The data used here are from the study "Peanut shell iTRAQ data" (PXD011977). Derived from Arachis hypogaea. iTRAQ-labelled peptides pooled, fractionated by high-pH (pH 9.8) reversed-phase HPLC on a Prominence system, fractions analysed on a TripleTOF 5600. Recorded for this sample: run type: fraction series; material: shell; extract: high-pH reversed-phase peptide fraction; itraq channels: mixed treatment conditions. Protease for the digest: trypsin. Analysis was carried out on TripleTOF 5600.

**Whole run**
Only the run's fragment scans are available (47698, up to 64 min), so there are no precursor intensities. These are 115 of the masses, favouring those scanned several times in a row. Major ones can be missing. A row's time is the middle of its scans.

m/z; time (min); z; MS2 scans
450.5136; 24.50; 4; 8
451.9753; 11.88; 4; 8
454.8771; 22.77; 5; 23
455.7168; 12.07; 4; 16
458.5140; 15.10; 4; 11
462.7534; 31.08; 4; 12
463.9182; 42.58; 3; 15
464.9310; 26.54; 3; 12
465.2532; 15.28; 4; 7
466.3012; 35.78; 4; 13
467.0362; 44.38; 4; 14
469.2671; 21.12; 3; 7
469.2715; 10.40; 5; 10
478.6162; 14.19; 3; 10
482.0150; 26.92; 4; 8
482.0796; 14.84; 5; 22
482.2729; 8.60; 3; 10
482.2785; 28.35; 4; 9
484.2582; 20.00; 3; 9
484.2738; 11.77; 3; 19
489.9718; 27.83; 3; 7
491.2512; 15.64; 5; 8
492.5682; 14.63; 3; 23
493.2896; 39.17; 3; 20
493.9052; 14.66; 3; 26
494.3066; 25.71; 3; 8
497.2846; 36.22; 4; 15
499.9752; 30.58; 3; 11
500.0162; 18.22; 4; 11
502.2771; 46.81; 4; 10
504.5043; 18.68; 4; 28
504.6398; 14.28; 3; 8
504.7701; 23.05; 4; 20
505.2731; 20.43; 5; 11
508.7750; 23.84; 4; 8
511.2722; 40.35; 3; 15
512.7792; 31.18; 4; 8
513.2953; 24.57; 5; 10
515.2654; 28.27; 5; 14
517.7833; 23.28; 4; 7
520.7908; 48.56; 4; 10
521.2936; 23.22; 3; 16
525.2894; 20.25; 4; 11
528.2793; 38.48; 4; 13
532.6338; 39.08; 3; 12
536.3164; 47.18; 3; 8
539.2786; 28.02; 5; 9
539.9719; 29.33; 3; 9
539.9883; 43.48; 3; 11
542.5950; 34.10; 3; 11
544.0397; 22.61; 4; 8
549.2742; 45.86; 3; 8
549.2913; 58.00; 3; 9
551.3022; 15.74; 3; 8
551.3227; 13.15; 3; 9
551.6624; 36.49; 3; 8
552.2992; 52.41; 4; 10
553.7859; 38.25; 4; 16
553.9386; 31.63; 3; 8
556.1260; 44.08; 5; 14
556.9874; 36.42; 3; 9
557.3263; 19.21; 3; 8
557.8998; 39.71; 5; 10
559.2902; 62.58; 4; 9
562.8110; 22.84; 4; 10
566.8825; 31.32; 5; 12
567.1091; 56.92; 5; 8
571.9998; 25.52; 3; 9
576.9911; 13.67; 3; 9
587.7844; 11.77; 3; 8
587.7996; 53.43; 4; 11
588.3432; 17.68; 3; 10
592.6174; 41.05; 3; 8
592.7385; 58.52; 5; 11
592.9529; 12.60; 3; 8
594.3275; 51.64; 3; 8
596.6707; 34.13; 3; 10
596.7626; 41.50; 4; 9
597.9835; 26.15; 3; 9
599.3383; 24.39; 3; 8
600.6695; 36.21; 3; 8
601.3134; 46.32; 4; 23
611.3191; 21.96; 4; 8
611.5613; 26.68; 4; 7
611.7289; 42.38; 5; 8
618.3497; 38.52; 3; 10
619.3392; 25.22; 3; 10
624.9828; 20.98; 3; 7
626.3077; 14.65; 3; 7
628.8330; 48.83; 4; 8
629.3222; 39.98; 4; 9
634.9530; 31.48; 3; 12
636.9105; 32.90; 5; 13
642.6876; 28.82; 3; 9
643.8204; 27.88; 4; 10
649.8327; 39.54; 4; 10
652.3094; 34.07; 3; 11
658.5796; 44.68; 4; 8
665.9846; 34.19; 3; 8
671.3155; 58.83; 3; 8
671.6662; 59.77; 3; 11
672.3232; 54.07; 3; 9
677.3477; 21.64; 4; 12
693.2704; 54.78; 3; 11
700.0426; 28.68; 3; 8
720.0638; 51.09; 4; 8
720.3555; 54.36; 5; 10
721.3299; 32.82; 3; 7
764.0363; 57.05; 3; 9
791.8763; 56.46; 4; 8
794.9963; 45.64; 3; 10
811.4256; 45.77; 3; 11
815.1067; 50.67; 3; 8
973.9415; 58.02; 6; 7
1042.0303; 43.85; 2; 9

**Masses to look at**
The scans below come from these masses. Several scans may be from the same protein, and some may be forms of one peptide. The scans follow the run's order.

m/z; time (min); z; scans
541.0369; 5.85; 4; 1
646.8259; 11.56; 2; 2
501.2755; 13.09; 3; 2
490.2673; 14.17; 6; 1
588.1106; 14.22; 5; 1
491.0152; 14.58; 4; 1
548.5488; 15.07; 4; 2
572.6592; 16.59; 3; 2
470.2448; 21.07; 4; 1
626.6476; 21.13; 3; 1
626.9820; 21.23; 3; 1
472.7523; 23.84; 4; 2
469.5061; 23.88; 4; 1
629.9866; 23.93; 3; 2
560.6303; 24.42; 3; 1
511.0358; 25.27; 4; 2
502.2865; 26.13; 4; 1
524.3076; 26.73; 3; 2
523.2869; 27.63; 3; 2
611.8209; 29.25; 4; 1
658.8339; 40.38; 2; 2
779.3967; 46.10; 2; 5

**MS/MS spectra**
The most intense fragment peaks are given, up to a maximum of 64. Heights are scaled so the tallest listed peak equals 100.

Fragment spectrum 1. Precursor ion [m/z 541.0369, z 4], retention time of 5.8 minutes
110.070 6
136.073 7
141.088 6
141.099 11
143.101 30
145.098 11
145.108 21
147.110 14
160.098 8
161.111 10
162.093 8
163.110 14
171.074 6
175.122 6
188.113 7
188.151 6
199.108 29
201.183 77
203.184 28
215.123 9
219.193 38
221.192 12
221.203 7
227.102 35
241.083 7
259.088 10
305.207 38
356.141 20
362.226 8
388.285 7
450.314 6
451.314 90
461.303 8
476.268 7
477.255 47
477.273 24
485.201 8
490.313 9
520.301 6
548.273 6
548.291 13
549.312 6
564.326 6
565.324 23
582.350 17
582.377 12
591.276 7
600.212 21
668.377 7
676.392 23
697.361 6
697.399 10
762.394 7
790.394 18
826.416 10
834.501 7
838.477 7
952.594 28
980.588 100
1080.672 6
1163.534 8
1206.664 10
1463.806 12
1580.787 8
Hits: {"(+304.21)-GDAK(+304.21)PEEEDMK(+304.21)": "99%"}
Protein: Bet v I/Major latex protein domain-containing protein (Ahy_B01g055429, A0A445AW87)
Annotation:
m/z 305.207: whole tag
m/z 356.141: PEE internal
m/z 362.226: b1
m/z 451.314: y1
m/z 477.255: b2
m/z 520.301: a3
m/z 548.291: b3
m/z 565.324: y2-NH3
m/z 582.350: y2
m/z 591.276: y7++
m/z 600.212: PEEED internal
m/z 668.377: b7++
m/z 697.361: y3
m/z 790.394: b9++
m/z 826.416: y4
m/z 952.594: a4
m/z 980.588: b4
m/z 1163.534: y7-H2O
m/z 1206.664: b6

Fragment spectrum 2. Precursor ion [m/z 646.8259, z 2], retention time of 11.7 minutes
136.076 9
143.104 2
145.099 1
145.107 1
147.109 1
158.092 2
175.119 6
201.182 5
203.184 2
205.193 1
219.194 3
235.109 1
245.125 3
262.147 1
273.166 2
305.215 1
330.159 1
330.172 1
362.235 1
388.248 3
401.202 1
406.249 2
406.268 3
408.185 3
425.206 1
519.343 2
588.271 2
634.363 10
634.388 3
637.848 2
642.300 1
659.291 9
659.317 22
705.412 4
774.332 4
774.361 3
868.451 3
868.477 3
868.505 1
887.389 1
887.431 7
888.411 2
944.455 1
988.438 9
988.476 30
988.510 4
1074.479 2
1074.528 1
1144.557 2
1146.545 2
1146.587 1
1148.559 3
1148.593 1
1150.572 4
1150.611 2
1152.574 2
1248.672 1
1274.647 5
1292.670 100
Hits: {"(+304.21)-TLDAYYSR": "99%"}
Protein: Vacuolar proton pump subunit B (Ahy_A09g041904, A0A445BE58)
Annotation:
m/z 136.076: immonium Y
m/z 158.092: y1-NH3
m/z 175.119: y1
m/z 245.125: y2-NH3
m/z 262.147: y2
m/z 305.215: whole tag
m/z 330.159: y5++
m/z 406.268: b1
m/z 408.185: y3-NH3
m/z 425.206: y3
m/z 519.343: b2
m/z 588.271: y4
m/z 634.363: b3
m/z 637.848: parent-H2O++
m/z 642.300: y5-NH3
m/z 659.317: y5
m/z 705.412: b4
m/z 774.332: y6
m/z 868.477: b5
m/z 887.431: y7
m/z 1292.670: parent

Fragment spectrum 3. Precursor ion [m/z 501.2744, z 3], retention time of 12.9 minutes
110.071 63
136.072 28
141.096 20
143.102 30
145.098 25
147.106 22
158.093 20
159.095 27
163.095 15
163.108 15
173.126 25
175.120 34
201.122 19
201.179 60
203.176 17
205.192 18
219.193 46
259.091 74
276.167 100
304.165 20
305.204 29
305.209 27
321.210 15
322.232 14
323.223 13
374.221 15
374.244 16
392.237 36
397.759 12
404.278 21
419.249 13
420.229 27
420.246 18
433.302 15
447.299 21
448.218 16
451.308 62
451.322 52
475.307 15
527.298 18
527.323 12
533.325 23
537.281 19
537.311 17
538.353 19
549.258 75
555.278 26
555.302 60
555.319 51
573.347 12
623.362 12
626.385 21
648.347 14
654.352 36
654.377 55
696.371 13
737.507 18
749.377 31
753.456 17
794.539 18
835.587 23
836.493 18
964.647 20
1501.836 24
Hits: {"(+304.21)-SYVVTVTGDTR": "99%"}
Protein: Subtilisin-like protease SBT1.6 (Ahy_B03g067950, A0A445A862)
Annotation:
m/z 158.093: y1-NH3
m/z 175.120: y1
m/z 276.167: y2
m/z 305.209: whole tag
m/z 392.237: b1
m/z 448.218: y4
m/z 527.323: a2
m/z 537.311: b2-H2O
m/z 549.258: y5
m/z 555.302: b2
m/z 626.385: a3
m/z 648.347: y6
m/z 654.377: b3
m/z 749.377: y7
m/z 753.456: b4
m/z 836.493: b5-H2O

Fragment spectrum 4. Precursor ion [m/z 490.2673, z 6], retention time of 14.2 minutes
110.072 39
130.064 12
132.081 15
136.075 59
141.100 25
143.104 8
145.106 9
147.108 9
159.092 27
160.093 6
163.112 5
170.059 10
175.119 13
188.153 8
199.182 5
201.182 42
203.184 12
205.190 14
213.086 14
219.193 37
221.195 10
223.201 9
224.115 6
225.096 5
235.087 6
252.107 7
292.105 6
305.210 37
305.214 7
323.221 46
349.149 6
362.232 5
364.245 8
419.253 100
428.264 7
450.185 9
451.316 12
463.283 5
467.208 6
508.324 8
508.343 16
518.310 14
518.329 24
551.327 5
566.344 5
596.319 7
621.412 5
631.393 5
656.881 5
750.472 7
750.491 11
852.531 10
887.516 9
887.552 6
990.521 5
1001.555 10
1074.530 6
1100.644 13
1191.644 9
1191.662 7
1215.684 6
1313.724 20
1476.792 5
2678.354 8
Hits: {"(+304.21)-K(+304.21)DHSDVSNQLYANYAIGK(+304.21) via the M+1 peak": "45%", "(+304.21)-K(+304.21)DHSDVSN(+0.98)QLYANYAIGK(+304.21)": "5%", "(+304.21)-K(+304.21)DHSDVSNQLYAN(+0.98)YAIGK(+304.21)": "5%"}
Protein: Vacuolar proton pump subunit B (Ahy_A09g041904, A0A445BE58), if the peptide is right
Annotation for the first candidate:
m/z 110.072: immonium H
m/z 136.075: immonium Y
m/z 305.210: whole tag
m/z 428.264: y5++
m/z 451.316: y1
m/z 508.343: y2
m/z 596.319: b5++
m/z 621.412: y3
m/z 852.531: b2
m/z 1191.662: b5

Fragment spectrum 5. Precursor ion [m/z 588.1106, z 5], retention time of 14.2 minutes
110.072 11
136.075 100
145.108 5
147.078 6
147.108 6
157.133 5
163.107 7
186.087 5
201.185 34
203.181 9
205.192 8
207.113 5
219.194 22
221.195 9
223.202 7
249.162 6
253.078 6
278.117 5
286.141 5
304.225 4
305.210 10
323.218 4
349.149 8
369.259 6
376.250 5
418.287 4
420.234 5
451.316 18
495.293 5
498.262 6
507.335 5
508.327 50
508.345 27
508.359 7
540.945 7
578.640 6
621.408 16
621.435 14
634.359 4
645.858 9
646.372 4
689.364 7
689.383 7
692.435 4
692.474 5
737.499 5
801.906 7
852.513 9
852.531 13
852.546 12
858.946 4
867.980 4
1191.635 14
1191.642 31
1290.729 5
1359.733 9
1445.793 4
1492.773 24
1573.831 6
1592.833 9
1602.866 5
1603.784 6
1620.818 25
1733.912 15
Hits: {"(+304.21)-K(+304.21)DHSDVSN(+0.98)QLYANYAIGK(+304.21)": "70%", "(+304.21)-K(+304.21)DHSDVSNQ(+0.98)LYANYAIGK(+304.21)": "15%", "(+304.21)-K(+304.21)DHSDVSNQLYANYAIGK(+304.21) via the M+1 peak": "5%"}
Protein: Vacuolar proton pump subunit B (Ahy_A09g041904, A0A445BE58)
Annotation for the first candidate:
m/z 110.072: immonium H
m/z 136.075: immonium Y
m/z 186.087: AN internal
m/z 305.210: whole tag
m/z 349.149: YAN internal
m/z 369.259: b1++
m/z 451.316: y1
m/z 495.293: b3++
m/z 498.262: b8+++
m/z 508.345: y2
m/z 540.945: b9+++
m/z 578.640: b10+++
m/z 621.435: y3
m/z 645.858: b6++
m/z 689.383: b7++
m/z 692.474: y4
m/z 737.499: b1
m/z 801.906: b9-H2O++
m/z 852.546: b2
m/z 858.946: b10-NH3++
m/z 1191.642: b5
m/z 1290.729: b6
m/z 1359.733: b7-H2O
m/z 1492.773: b8
m/z 1592.833: a9
m/z 1602.866: b9-H2O
m/z 1603.784: b9-NH3
m/z 1620.818: b9
m/z 1733.912: b10

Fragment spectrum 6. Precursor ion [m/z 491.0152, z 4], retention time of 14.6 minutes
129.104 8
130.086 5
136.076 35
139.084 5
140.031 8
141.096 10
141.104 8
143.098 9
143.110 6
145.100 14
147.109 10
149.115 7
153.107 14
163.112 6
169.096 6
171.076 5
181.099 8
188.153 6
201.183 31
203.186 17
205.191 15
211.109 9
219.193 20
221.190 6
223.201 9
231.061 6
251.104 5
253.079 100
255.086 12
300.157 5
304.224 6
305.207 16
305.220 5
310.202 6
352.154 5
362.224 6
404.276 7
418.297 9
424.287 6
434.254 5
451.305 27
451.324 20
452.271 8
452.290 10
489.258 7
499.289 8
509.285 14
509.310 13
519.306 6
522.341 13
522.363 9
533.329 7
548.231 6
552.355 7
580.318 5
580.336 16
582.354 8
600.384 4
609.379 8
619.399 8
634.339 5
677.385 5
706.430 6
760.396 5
Hits: {"(+304.21)-FGAPTAYDQPSAK(+304.21)": "99%"}
Protein: Eukaryotic translation initiation factor 4G (Ahy_B06g085069, A0A444YTF1)
Annotation:
m/z 136.076: immonium Y
m/z 305.207: y3++
m/z 305.220: whole tag
m/z 424.287: a1
m/z 451.324: y1
m/z 452.290: b1
m/z 509.310: b2
m/z 522.363: y2
m/z 552.355: a3
m/z 580.336: b3
m/z 609.379: y3
m/z 634.339: y9-NH3++
m/z 677.385: b4
m/z 706.430: y4

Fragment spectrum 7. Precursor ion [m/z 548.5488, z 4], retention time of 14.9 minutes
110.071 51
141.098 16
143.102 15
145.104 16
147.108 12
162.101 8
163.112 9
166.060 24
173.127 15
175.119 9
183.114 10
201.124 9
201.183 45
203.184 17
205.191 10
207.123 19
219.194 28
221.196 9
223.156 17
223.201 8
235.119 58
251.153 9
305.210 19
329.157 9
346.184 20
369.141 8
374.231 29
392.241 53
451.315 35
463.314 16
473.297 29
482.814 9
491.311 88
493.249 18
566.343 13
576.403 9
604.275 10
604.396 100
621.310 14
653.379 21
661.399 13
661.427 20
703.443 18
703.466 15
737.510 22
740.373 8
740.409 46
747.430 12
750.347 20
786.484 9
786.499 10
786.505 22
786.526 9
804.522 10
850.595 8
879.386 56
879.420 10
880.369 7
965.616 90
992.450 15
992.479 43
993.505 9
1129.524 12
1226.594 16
Hits: {"(+304.21)-K(+304.21)LDPHIEEQFGGGR": "99%"}
Protein: 40S ribosomal protein S8 (Ahy_A02g009999, A0A445EIR2)
Annotation:
m/z 110.071: immonium H
m/z 175.119: y1
m/z 305.210: whole tag
m/z 329.157: y4-NH3
m/z 346.184: y4
m/z 493.249: y5
m/z 604.275: y6-NH3
m/z 621.310: y6
m/z 737.510: b1
m/z 750.347: y7
m/z 850.595: b2
m/z 879.386: y8
m/z 965.616: b3
m/z 992.479: y9
m/z 1129.524: y10
m/z 1226.594: y11
Looks chimeric with: (+304.21)-SVIVTVSSDK(+304.21), 3+, precursor 548.32. Ions: y1 451.315, b2 491.311, y2 566.343, b3 604.396, y3 653.379, b4 703.466, y4 740.409, b5 804.522

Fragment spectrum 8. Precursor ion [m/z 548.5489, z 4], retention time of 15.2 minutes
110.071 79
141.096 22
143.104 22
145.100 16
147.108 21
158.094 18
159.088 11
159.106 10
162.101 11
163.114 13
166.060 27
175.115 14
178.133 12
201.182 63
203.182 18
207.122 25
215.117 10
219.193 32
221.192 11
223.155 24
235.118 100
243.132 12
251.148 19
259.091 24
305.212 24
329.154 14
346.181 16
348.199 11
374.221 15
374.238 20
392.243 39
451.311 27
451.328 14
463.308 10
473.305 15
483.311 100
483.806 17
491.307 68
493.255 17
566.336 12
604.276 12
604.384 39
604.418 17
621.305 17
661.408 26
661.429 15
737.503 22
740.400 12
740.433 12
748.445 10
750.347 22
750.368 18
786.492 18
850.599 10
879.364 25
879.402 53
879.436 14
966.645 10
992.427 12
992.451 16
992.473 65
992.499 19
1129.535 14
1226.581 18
Same precursor as scan 7 and at about the same time. The peaks in common include scan 7's y4, y5, y6, y7, y8, y9, y10 and y11.
Hits: {"(+304.21)-K(+304.21)LDPHIEEQFGGGR": "99%"}
Protein: 40S ribosomal protein S8 (Ahy_A02g009999, A0A445EIR2)
Annotation:
m/z 110.071: immonium H
m/z 158.094: y1-NH3
m/z 175.115: y1
m/z 215.117: y2-NH3
m/z 305.212: whole tag
m/z 329.154: y4-NH3
m/z 346.181: y4
m/z 348.199: PHI internal
m/z 483.311: b3++
m/z 483.806: b3++ isotope
m/z 493.255: y5
m/z 604.276: y6-NH3
m/z 621.305: y6
m/z 737.503: b1
m/z 750.347: y7
m/z 850.599: b2
m/z 879.402: y8
m/z 992.473: y9
m/z 1129.535: y10
m/z 1226.581: y11

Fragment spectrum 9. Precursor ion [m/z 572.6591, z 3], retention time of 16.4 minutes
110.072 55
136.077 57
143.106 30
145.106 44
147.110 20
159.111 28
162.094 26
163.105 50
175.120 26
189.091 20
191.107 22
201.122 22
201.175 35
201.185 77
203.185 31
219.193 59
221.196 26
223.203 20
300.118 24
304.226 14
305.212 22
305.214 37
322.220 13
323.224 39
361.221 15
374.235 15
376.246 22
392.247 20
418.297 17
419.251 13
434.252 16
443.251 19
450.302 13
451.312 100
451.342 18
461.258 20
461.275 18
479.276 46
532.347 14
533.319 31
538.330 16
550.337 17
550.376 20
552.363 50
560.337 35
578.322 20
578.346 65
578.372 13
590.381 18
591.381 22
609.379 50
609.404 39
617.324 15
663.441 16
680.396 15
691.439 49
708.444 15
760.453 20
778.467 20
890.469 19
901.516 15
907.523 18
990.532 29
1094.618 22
Hits: {"(+304.21)-SSVISETVGTK(+304.21)": "99%"}
Protein: Eukaryotic translation initiation factor 4G (Ahy_B06g085069, A0A444YTF1)
Annotation:
m/z 305.212: whole tag
m/z 392.247: b1
m/z 451.312: y1
m/z 461.258: b2-H2O
m/z 479.276: b2
m/z 550.337: a3
m/z 552.363: y2
m/z 560.337: b3-H2O
m/z 578.346: b3
m/z 591.381: y3-H2O
m/z 609.379: y3
m/z 663.441: a4
m/z 691.439: b4
m/z 708.444: y4
m/z 760.453: b5-H2O
m/z 778.467: b5
m/z 907.523: b6
m/z 990.532: b7-H2O

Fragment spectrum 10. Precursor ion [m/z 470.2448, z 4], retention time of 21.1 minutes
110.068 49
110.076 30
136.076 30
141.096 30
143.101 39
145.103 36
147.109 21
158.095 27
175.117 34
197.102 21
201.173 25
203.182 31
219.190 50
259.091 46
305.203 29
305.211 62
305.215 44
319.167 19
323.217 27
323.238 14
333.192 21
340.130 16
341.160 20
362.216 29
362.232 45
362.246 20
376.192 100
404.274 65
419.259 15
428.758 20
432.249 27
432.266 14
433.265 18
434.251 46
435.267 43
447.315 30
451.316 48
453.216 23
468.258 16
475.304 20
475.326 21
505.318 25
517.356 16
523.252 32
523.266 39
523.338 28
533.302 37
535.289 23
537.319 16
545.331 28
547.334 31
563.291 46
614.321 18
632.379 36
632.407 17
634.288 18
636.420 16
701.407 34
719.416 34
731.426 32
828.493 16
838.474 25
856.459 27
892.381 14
Hits: {"(+304.21)-VLDSHIEEQFGSGR": "99%"}
Protein: a variant or close relative of 40S ribosomal protein S8 (Ahy_A02g009999, A0A445EIR2)
Annotation:
m/z 110.068: immonium H
m/z 158.095: y1-NH3
m/z 175.117: y1
m/z 305.211: whole tag
m/z 319.167: y3
m/z 376.192: y4
m/z 404.274: b1
m/z 517.356: b2
m/z 523.266: y5
m/z 614.321: b8++
m/z 632.379: b3
m/z 634.288: y6-NH3
m/z 701.407: b4-H2O
m/z 719.416: b4
m/z 838.474: b5-H2O
m/z 856.459: b5
m/z 892.381: y8-NH3

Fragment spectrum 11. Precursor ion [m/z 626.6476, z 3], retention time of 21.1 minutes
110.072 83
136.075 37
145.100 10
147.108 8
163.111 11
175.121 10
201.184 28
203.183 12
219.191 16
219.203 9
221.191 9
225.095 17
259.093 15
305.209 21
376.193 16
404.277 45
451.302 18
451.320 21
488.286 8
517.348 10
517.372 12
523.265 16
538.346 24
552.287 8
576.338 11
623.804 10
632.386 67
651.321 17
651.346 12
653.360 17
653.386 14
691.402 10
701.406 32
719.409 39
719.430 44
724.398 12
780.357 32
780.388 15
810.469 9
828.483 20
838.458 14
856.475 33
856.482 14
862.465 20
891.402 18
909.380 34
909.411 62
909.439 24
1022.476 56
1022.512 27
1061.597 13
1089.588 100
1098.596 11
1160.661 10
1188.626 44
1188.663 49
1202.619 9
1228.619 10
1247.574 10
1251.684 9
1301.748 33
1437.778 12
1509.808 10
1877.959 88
The same neutral mass as scan 10, in a different charge state and at about the same time. Recurring here: scan 10's b1, b3, b4, y1, y4 and y5.
Hits: {"(+304.21)-VLDSHIEEQFGSGR": "99%"}
Protein: a variant or close relative of 40S ribosomal protein S8 (Ahy_A02g009999, A0A445EIR2)
Annotation:
m/z 110.072: immonium H
m/z 175.121: y1
m/z 305.209: whole tag
m/z 376.193: y4
m/z 404.277: b1
m/z 517.372: b2
m/z 523.265: y5
m/z 623.804: y11++
m/z 632.386: b3
m/z 651.321: y6
m/z 701.406: b4-H2O
m/z 719.430: b4
m/z 780.357: y7
m/z 780.388: b11++
m/z 828.483: a5
m/z 838.458: b5-H2O
m/z 856.482: b5
m/z 891.402: y8-H2O
m/z 909.411: y8
m/z 1022.476: y9
m/z 1098.596: b7
m/z 1228.619: y11-H2O
m/z 1877.959: parent

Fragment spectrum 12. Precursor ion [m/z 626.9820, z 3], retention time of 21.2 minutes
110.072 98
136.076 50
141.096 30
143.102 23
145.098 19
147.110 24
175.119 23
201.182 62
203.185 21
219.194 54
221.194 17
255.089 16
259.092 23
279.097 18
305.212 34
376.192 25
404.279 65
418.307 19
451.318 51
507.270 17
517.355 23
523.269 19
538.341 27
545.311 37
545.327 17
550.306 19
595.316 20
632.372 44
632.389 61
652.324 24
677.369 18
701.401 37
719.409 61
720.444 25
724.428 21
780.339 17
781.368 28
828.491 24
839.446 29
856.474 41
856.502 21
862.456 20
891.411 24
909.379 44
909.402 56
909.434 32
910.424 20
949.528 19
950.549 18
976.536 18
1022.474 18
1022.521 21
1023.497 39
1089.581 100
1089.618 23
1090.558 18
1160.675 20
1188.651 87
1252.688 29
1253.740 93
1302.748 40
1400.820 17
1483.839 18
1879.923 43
Hits: {"(+304.21)-VLDSHIEEQFGSGR via the M+1 peak": "99%"}
Protein: a variant or close relative of 40S ribosomal protein S8 (Ahy_A02g009999, A0A445EIR2)
Annotation:
m/z 110.072: immonium H
m/z 175.119: y1
m/z 305.212: whole tag
m/z 376.192: y4
m/z 404.279: b1
m/z 517.355: b2
m/z 523.269: y5
m/z 632.389: b3
m/z 701.401: b4-H2O
m/z 719.409: b4
m/z 780.339: y7
m/z 828.491: a5
m/z 856.474: b5
m/z 891.411: y8-H2O
m/z 909.402: y8
m/z 1022.474: y9

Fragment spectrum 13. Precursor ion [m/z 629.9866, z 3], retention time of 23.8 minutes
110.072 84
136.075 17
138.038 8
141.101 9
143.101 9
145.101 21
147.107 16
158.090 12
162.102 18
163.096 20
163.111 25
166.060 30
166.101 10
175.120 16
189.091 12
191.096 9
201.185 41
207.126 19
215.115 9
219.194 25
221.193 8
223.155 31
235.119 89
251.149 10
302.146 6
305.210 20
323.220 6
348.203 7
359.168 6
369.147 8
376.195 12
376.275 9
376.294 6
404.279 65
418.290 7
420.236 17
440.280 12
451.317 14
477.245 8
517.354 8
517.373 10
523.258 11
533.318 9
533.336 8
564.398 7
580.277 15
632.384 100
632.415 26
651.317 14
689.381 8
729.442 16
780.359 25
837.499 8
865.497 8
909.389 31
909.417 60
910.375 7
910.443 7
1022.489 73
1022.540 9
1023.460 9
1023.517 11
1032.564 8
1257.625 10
Hits: {"(+304.21)-VLDPHIEEQFGSGR": "99%"}
Protein: a variant or close relative of 40S ribosomal protein S8 (Ahy_A02g009999, A0A445EIR2)
Annotation:
m/z 110.072: immonium H
m/z 158.090: y1-NH3
m/z 175.120: y1
m/z 207.126: PH-CO internal
m/z 215.115: y2-NH3
m/z 223.155: HI-CO internal
m/z 235.119: PH internal
m/z 251.149: HI internal
m/z 302.146: y3-NH3
m/z 305.210: whole tag
m/z 348.203: PHI internal
m/z 359.168: y4-NH3
m/z 376.195: y4
m/z 376.294: a1
m/z 404.279: b1
m/z 477.245: PHIE internal
m/z 517.373: b2
m/z 523.258: y5
m/z 580.277: y10++
m/z 632.384: b3
m/z 651.317: y6
m/z 729.442: b4
m/z 780.359: y7
m/z 909.417: y8
m/z 1022.489: y9

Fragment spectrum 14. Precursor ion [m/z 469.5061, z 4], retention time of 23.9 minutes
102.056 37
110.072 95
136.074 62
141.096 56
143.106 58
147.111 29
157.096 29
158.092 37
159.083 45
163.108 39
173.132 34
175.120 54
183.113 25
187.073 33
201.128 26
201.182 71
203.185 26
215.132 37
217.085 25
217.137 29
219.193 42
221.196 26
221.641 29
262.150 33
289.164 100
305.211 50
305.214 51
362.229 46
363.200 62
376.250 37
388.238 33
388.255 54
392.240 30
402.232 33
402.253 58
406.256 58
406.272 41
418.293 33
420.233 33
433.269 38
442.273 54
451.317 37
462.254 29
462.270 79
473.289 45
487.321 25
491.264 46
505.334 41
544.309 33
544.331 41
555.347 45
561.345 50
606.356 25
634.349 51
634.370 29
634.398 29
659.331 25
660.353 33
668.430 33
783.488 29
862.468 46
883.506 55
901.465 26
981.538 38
Hits: {"(+304.21)-HILDESVSEVVTSR": "99%"}
Protein: Signal peptidase complex subunit 2 (Ahy_B07g087867, A0A444YD49)
Annotation:
m/z 102.056: immonium E
m/z 110.072: immonium H
m/z 158.092: y1-NH3
m/z 175.120: y1
m/z 221.641: b1++
m/z 262.150: y2
m/z 305.214: whole tag
m/z 363.200: y3
m/z 392.240: b4++
m/z 442.273: b1
m/z 462.270: y4
m/z 491.264: b6-H2O++
m/z 544.309: y5-NH3
m/z 555.347: b2
m/z 561.345: y5
m/z 668.430: b3
m/z 783.488: b4
m/z 981.538: b6-H2O

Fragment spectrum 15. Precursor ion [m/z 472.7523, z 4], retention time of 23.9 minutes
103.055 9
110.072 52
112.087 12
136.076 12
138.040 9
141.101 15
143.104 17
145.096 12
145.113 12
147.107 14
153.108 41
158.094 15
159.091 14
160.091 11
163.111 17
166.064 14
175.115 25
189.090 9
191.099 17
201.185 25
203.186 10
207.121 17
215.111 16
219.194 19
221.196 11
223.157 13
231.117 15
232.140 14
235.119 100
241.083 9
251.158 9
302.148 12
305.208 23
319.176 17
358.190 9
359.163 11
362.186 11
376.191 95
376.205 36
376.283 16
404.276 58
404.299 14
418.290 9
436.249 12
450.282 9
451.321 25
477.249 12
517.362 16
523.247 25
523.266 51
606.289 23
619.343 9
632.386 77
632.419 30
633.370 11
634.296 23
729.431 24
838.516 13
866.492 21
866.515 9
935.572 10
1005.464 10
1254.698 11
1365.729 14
Same neutral mass as scan 13, at another charge and at about the same time. Recurring here: that scan's b1, b2, b3, b4, y1, y4 and y5.
Hits: {"(+304.21)-VLDPHIEEQFGSGR": "99%"}
Protein: a variant or close relative of 40S ribosomal protein S8 (Ahy_A02g009999, A0A445EIR2)
Annotation:
m/z 110.072: immonium H
m/z 112.087: immonium R-NH3
m/z 158.094: y1-NH3
m/z 160.091: y3++
m/z 175.115: y1
m/z 207.121: PH-CO internal
m/z 215.111: y2-NH3
m/z 232.140: y2
m/z 235.119: PH internal
m/z 302.148: y3-NH3
m/z 305.208: whole tag
m/z 319.176: y3
m/z 358.190: y4-H2O
m/z 359.163: y4-NH3
m/z 376.191: y4
m/z 376.283: a1
m/z 404.276: b1
m/z 477.249: PHIE internal
m/z 517.362: b2
m/z 523.266: y5
m/z 606.289: PHIEE internal
m/z 619.343: b8++
m/z 632.386: b3
m/z 634.296: y6-NH3
m/z 729.431: b4
m/z 838.516: a5
m/z 866.515: b5
m/z 1005.464: y9-NH3
m/z 1365.729: b9

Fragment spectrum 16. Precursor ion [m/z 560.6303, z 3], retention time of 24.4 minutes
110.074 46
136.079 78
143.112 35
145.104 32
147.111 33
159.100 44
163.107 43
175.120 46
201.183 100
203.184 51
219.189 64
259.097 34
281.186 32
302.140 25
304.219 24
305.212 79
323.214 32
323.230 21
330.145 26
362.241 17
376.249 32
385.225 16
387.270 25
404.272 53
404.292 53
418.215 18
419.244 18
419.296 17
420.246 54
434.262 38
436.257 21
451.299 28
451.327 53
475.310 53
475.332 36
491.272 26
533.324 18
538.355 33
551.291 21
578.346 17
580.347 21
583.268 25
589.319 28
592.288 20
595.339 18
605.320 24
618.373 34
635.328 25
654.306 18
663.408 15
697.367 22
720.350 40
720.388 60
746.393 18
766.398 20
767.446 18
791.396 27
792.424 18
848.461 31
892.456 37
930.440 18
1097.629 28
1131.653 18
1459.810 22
Hits: {"(+304.21)-VAPSETAMSDVLR": "95%"}
Protein: non-specific serine/threonine protein kinase (Ahy_B03g068502, A0A445AA26)
Annotation:
m/z 175.120: y1
m/z 305.212: whole tag
m/z 387.270: y3
m/z 404.272: b1
m/z 475.310: b2
m/z 589.319: y5
m/z 720.388: y6
m/z 791.396: y7
m/z 892.456: y8

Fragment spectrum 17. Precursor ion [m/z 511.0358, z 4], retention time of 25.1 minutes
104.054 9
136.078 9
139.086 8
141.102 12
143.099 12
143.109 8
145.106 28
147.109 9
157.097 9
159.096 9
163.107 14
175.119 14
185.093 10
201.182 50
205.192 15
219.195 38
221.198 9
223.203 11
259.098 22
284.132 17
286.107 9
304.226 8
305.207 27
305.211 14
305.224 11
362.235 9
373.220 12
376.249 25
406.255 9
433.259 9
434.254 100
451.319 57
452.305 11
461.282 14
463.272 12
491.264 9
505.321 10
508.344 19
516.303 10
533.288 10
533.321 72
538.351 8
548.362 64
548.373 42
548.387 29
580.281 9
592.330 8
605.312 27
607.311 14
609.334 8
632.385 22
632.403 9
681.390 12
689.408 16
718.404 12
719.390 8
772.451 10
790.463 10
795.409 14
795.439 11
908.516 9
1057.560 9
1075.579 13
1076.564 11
Hits: {"(+304.21)-EVVGTTDSVMGLPK(+304.21)": "99%"}
Protein: Maf-like protein (Ahy_A03g010149, A0A445DLB3)
Annotation:
m/z 104.054: immonium M
m/z 305.211: whole tag
m/z 406.255: a1
m/z 434.254: b1
m/z 451.319: y1
m/z 505.321: a2
m/z 533.321: b2
m/z 548.373: y2
m/z 632.385: b3
m/z 689.408: b4
m/z 772.451: b5-H2O
m/z 790.463: b5
m/z 795.439: y13-H2O++
m/z 1075.579: b8-H2O

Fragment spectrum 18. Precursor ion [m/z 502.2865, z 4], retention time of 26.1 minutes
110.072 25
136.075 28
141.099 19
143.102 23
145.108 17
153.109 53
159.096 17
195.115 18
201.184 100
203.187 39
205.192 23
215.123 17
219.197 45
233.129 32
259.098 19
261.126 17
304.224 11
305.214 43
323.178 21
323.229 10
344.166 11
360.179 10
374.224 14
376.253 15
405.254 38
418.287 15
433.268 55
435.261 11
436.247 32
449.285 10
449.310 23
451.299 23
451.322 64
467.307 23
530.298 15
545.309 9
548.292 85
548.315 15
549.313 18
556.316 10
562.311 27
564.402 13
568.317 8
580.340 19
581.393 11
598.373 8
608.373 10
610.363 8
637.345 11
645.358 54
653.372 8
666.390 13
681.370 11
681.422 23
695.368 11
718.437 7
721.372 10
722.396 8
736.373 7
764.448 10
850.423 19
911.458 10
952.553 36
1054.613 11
Hits: {"(+304.21)-QDPPPLPYLTEK(+304.21)": "99%"}
Protein: fumarylacetoacetase (Ahy_B04g069550, A0A444ZCX7)
Annotation:
m/z 136.075: immonium Y
m/z 305.214: whole tag
m/z 405.254: PPPL internal
m/z 433.268: b1
m/z 451.322: y1
m/z 530.298: b2-H2O
m/z 548.292: b2
m/z 568.317: PPLPY internal
m/z 580.340: y2
m/z 645.358: b3
m/z 681.422: y3
m/z 952.553: b6
m/z 1054.613: y6

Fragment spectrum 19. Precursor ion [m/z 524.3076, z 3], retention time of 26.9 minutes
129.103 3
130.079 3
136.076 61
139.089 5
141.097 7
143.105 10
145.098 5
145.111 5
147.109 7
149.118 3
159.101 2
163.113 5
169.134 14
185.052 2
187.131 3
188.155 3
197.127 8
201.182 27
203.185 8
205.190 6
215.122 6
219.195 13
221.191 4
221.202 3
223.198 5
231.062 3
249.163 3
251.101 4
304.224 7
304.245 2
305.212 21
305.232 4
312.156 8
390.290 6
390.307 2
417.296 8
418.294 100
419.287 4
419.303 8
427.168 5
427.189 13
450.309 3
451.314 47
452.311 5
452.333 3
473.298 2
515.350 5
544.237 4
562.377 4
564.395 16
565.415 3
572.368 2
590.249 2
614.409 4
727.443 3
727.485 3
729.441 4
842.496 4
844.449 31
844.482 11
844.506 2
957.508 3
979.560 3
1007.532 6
Hits: {"(+304.21)-LPVDDYLK(+304.21)": "99%"}
Protein: Maf-like protein (Ahy_A03g010149, A0A445DLB3)
Annotation:
m/z 136.076: immonium Y
m/z 169.134: PV-CO internal
m/z 197.127: PV internal
m/z 231.062: DD internal
m/z 305.212: whole tag
m/z 312.156: PVD internal
m/z 390.307: a1
m/z 418.294: b1
m/z 419.303: b1 isotope
m/z 451.314: y1
m/z 452.311: y1 isotope
m/z 515.350: b2
m/z 564.395: y2
m/z 590.249: PVDDY internal
m/z 614.409: b3
m/z 727.485: y3
m/z 729.441: b4
m/z 842.496: y4
m/z 844.482: b5
m/z 957.508: y5
m/z 1007.532: b6

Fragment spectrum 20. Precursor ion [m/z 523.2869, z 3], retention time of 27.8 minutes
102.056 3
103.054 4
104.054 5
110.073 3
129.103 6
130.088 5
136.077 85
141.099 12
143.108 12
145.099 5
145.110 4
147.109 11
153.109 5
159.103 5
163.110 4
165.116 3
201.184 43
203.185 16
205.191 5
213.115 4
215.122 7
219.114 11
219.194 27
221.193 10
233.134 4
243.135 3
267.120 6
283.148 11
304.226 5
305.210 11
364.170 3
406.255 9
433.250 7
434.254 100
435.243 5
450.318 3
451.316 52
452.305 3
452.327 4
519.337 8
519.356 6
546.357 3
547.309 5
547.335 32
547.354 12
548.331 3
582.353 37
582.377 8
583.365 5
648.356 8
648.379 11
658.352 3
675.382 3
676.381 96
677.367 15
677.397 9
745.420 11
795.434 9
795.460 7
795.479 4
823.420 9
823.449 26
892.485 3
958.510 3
Hits: {"(+304.21)-ELEFYMK(+304.21)": "99%"}
Protein: 40S ribosomal protein S8 (Ahy_A02g009999, A0A445EIR2)
Annotation:
m/z 102.056: immonium E
m/z 104.054: immonium M
m/z 136.077: immonium Y
m/z 243.135: LE internal
m/z 305.210: whole tag
m/z 406.255: a1
m/z 434.254: b1
m/z 451.316: y1
m/z 452.327: y1 isotope
m/z 519.337: a2
m/z 547.335: b2
m/z 548.331: b2 isotope
m/z 582.353: y2
m/z 583.365: y2 isotope
m/z 648.379: a3
m/z 676.381: b3
m/z 745.420: y3
m/z 795.460: a4
m/z 823.449: b4
m/z 892.485: y4

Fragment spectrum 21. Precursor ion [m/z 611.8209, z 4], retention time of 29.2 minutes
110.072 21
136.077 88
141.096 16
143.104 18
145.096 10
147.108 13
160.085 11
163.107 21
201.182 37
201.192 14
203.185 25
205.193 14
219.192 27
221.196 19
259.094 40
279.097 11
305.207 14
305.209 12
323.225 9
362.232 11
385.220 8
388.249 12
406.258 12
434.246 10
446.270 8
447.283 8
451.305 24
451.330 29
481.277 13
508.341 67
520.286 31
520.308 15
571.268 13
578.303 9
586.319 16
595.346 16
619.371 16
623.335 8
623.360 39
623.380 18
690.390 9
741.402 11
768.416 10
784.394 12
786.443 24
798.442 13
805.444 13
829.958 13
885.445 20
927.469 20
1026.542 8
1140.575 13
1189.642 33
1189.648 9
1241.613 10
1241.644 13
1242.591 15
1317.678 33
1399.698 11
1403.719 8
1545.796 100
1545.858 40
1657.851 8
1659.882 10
Hits: {"(+304.21)-TNVADRLDQLDIYDGK(+304.21)": "99%"}
Protein: RCC1-like domain-containing protein (Ahy_A08g037615, A0A445BRB1)
Annotation:
m/z 136.077: immonium Y
m/z 279.097: YD internal
m/z 305.209: whole tag
m/z 385.220: y4-NH3++
m/z 406.258: b1
m/z 451.330: y1
m/z 481.277: b6++
m/z 508.341: y2
m/z 520.308: b2
m/z 586.319: b8-H2O++
m/z 595.346: b8++
m/z 619.371: b3
m/z 623.360: y3
m/z 690.390: b4
m/z 768.416: y4-H2O
m/z 786.443: y4
m/z 805.444: b5
m/z 829.958: b12++
m/z 1189.648: b8
m/z 1317.678: b9
m/z 1545.796: b11

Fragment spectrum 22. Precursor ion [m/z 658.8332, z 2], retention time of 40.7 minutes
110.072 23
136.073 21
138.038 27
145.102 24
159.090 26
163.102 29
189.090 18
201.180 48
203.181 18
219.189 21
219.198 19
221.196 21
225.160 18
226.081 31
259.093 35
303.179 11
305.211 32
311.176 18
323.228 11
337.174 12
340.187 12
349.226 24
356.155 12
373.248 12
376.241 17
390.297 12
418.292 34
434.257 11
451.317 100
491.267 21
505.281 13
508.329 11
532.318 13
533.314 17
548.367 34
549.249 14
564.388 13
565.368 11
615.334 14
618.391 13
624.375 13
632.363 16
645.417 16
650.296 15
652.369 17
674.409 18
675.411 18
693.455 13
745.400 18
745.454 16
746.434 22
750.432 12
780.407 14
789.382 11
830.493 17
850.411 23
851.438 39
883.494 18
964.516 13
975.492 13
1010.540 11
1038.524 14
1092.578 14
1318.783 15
Hits: no reliable match

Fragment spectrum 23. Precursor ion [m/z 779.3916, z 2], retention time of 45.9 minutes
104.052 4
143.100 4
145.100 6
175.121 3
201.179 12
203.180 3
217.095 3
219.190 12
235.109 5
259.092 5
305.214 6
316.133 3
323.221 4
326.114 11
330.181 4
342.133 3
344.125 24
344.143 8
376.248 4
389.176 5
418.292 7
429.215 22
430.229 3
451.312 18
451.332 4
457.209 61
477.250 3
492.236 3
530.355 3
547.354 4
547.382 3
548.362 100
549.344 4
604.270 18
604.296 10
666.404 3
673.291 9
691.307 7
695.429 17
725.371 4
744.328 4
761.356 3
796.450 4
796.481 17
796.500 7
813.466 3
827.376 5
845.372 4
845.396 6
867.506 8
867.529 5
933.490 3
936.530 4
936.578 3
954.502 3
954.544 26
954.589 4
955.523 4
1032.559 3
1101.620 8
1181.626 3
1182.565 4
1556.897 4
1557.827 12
Hits: unknown

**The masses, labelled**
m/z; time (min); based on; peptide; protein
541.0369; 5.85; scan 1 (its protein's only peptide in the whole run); (+304.21)-GDAK(+304.21)PEEEDMK(+304.21); Bet v I/Major latex protein domain-containing protein (A0A445AW87) (rests on one peptide)
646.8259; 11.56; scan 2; (+304.21)-TLDAYYSR; Vacuolar proton pump subunit B (A0A445BE58)
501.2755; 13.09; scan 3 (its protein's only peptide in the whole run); (+304.21)-SYVVTVTGDTR; Subtilisin-like protease SBT1.6 (A0A445A862) (rests on one peptide)
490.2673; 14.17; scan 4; (+304.21)-K(+304.21)DHSDVSNQLYANYAIGK(+304.21) via the M+1 peak (only a guess); Vacuolar proton pump subunit B (A0A445BE58), if the peptide is right
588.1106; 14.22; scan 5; (+304.21)-K(+304.21)DHSDVSN(+0.98)QLYANYAIGK(+304.21) (modification uncertain); Vacuolar proton pump subunit B (A0A445BE58)
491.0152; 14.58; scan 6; (+304.21)-FGAPTAYDQPSAK(+304.21); Eukaryotic translation initiation factor 4G (A0A444YTF1)
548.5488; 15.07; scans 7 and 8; (+304.21)-K(+304.21)LDPHIEEQFGGGR; 40S ribosomal protein S8 (A0A445EIR2)
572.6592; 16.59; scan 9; (+304.21)-SSVISETVGTK(+304.21); Eukaryotic translation initiation factor 4G (A0A444YTF1)
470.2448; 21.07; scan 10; (+304.21)-VLDSHIEEQFGSGR; a variant or close relative of 40S ribosomal protein S8 (A0A445EIR2)
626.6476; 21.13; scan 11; (+304.21)-VLDSHIEEQFGSGR; a variant or close relative of 40S ribosomal protein S8 (A0A445EIR2)
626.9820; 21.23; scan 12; (+304.21)-VLDSHIEEQFGSGR via the M+1 peak; a variant or close relative of 40S ribosomal protein S8 (A0A445EIR2)
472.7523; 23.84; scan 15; (+304.21)-VLDPHIEEQFGSGR; a variant or close relative of 40S ribosomal protein S8 (A0A445EIR2)
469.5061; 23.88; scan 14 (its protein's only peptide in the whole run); (+304.21)-HILDESVSEVVTSR; Signal peptidase complex subunit 2 (A0A444YD49) (rests on one peptide)
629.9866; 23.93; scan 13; (+304.21)-VLDPHIEEQFGSGR; a variant or close relative of 40S ribosomal protein S8 (A0A445EIR2)
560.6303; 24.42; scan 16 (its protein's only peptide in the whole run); (+304.21)-VAPSETAMSDVLR; non-specific serine/threonine protein kinase (A0A445AA26) (rests on one peptide)
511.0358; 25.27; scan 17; (+304.21)-EVVGTTDSVMGLPK(+304.21); Maf-like protein (A0A445DLB3)
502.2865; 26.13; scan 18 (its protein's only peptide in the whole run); (+304.21)-QDPPPLPYLTEK(+304.21); fumarylacetoacetase (A0A444ZCX7) (rests on one peptide)
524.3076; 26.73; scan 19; (+304.21)-LPVDDYLK(+304.21); Maf-like protein (A0A445DLB3)
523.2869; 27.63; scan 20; (+304.21)-ELEFYMK(+304.21); 40S ribosomal protein S8 (A0A445EIR2)
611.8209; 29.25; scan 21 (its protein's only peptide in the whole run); (+304.21)-TNVADRLDQLDIYDGK(+304.21); RCC1-like domain-containing protein (A0A445BRB1) (rests on one peptide)
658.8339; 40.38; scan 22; unknown; -
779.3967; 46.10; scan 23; unknown; -

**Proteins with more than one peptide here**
- Scans 2 and 5: 2 peptides of Vacuolar proton pump subunit B (Ahy_A09g041904, A0A445BE58). These scans cover residues 407-424 and 493-500 of its 557 residues. Scan 4 may belong here too.
- Scans 6 and 9: 2 peptides of Eukaryotic translation initiation factor 4G (Ahy_B06g085069, A0A444YTF1). These scans cover residues 676-686 and 1551-1563 of its 1800 residues.
- Scans 7, 8, 10, 11, 12, 13, 15 and 20: 4 peptides of 40S ribosomal protein S8 (Ahy_A02g009999, A0A445EIR2) or of its close relatives.
- Scans 17 and 19: 2 peptides of Maf-like protein (Ahy_A03g010149, A0A445DLB3). These scans cover residues 66-73 and 179-192 of its 203 residues.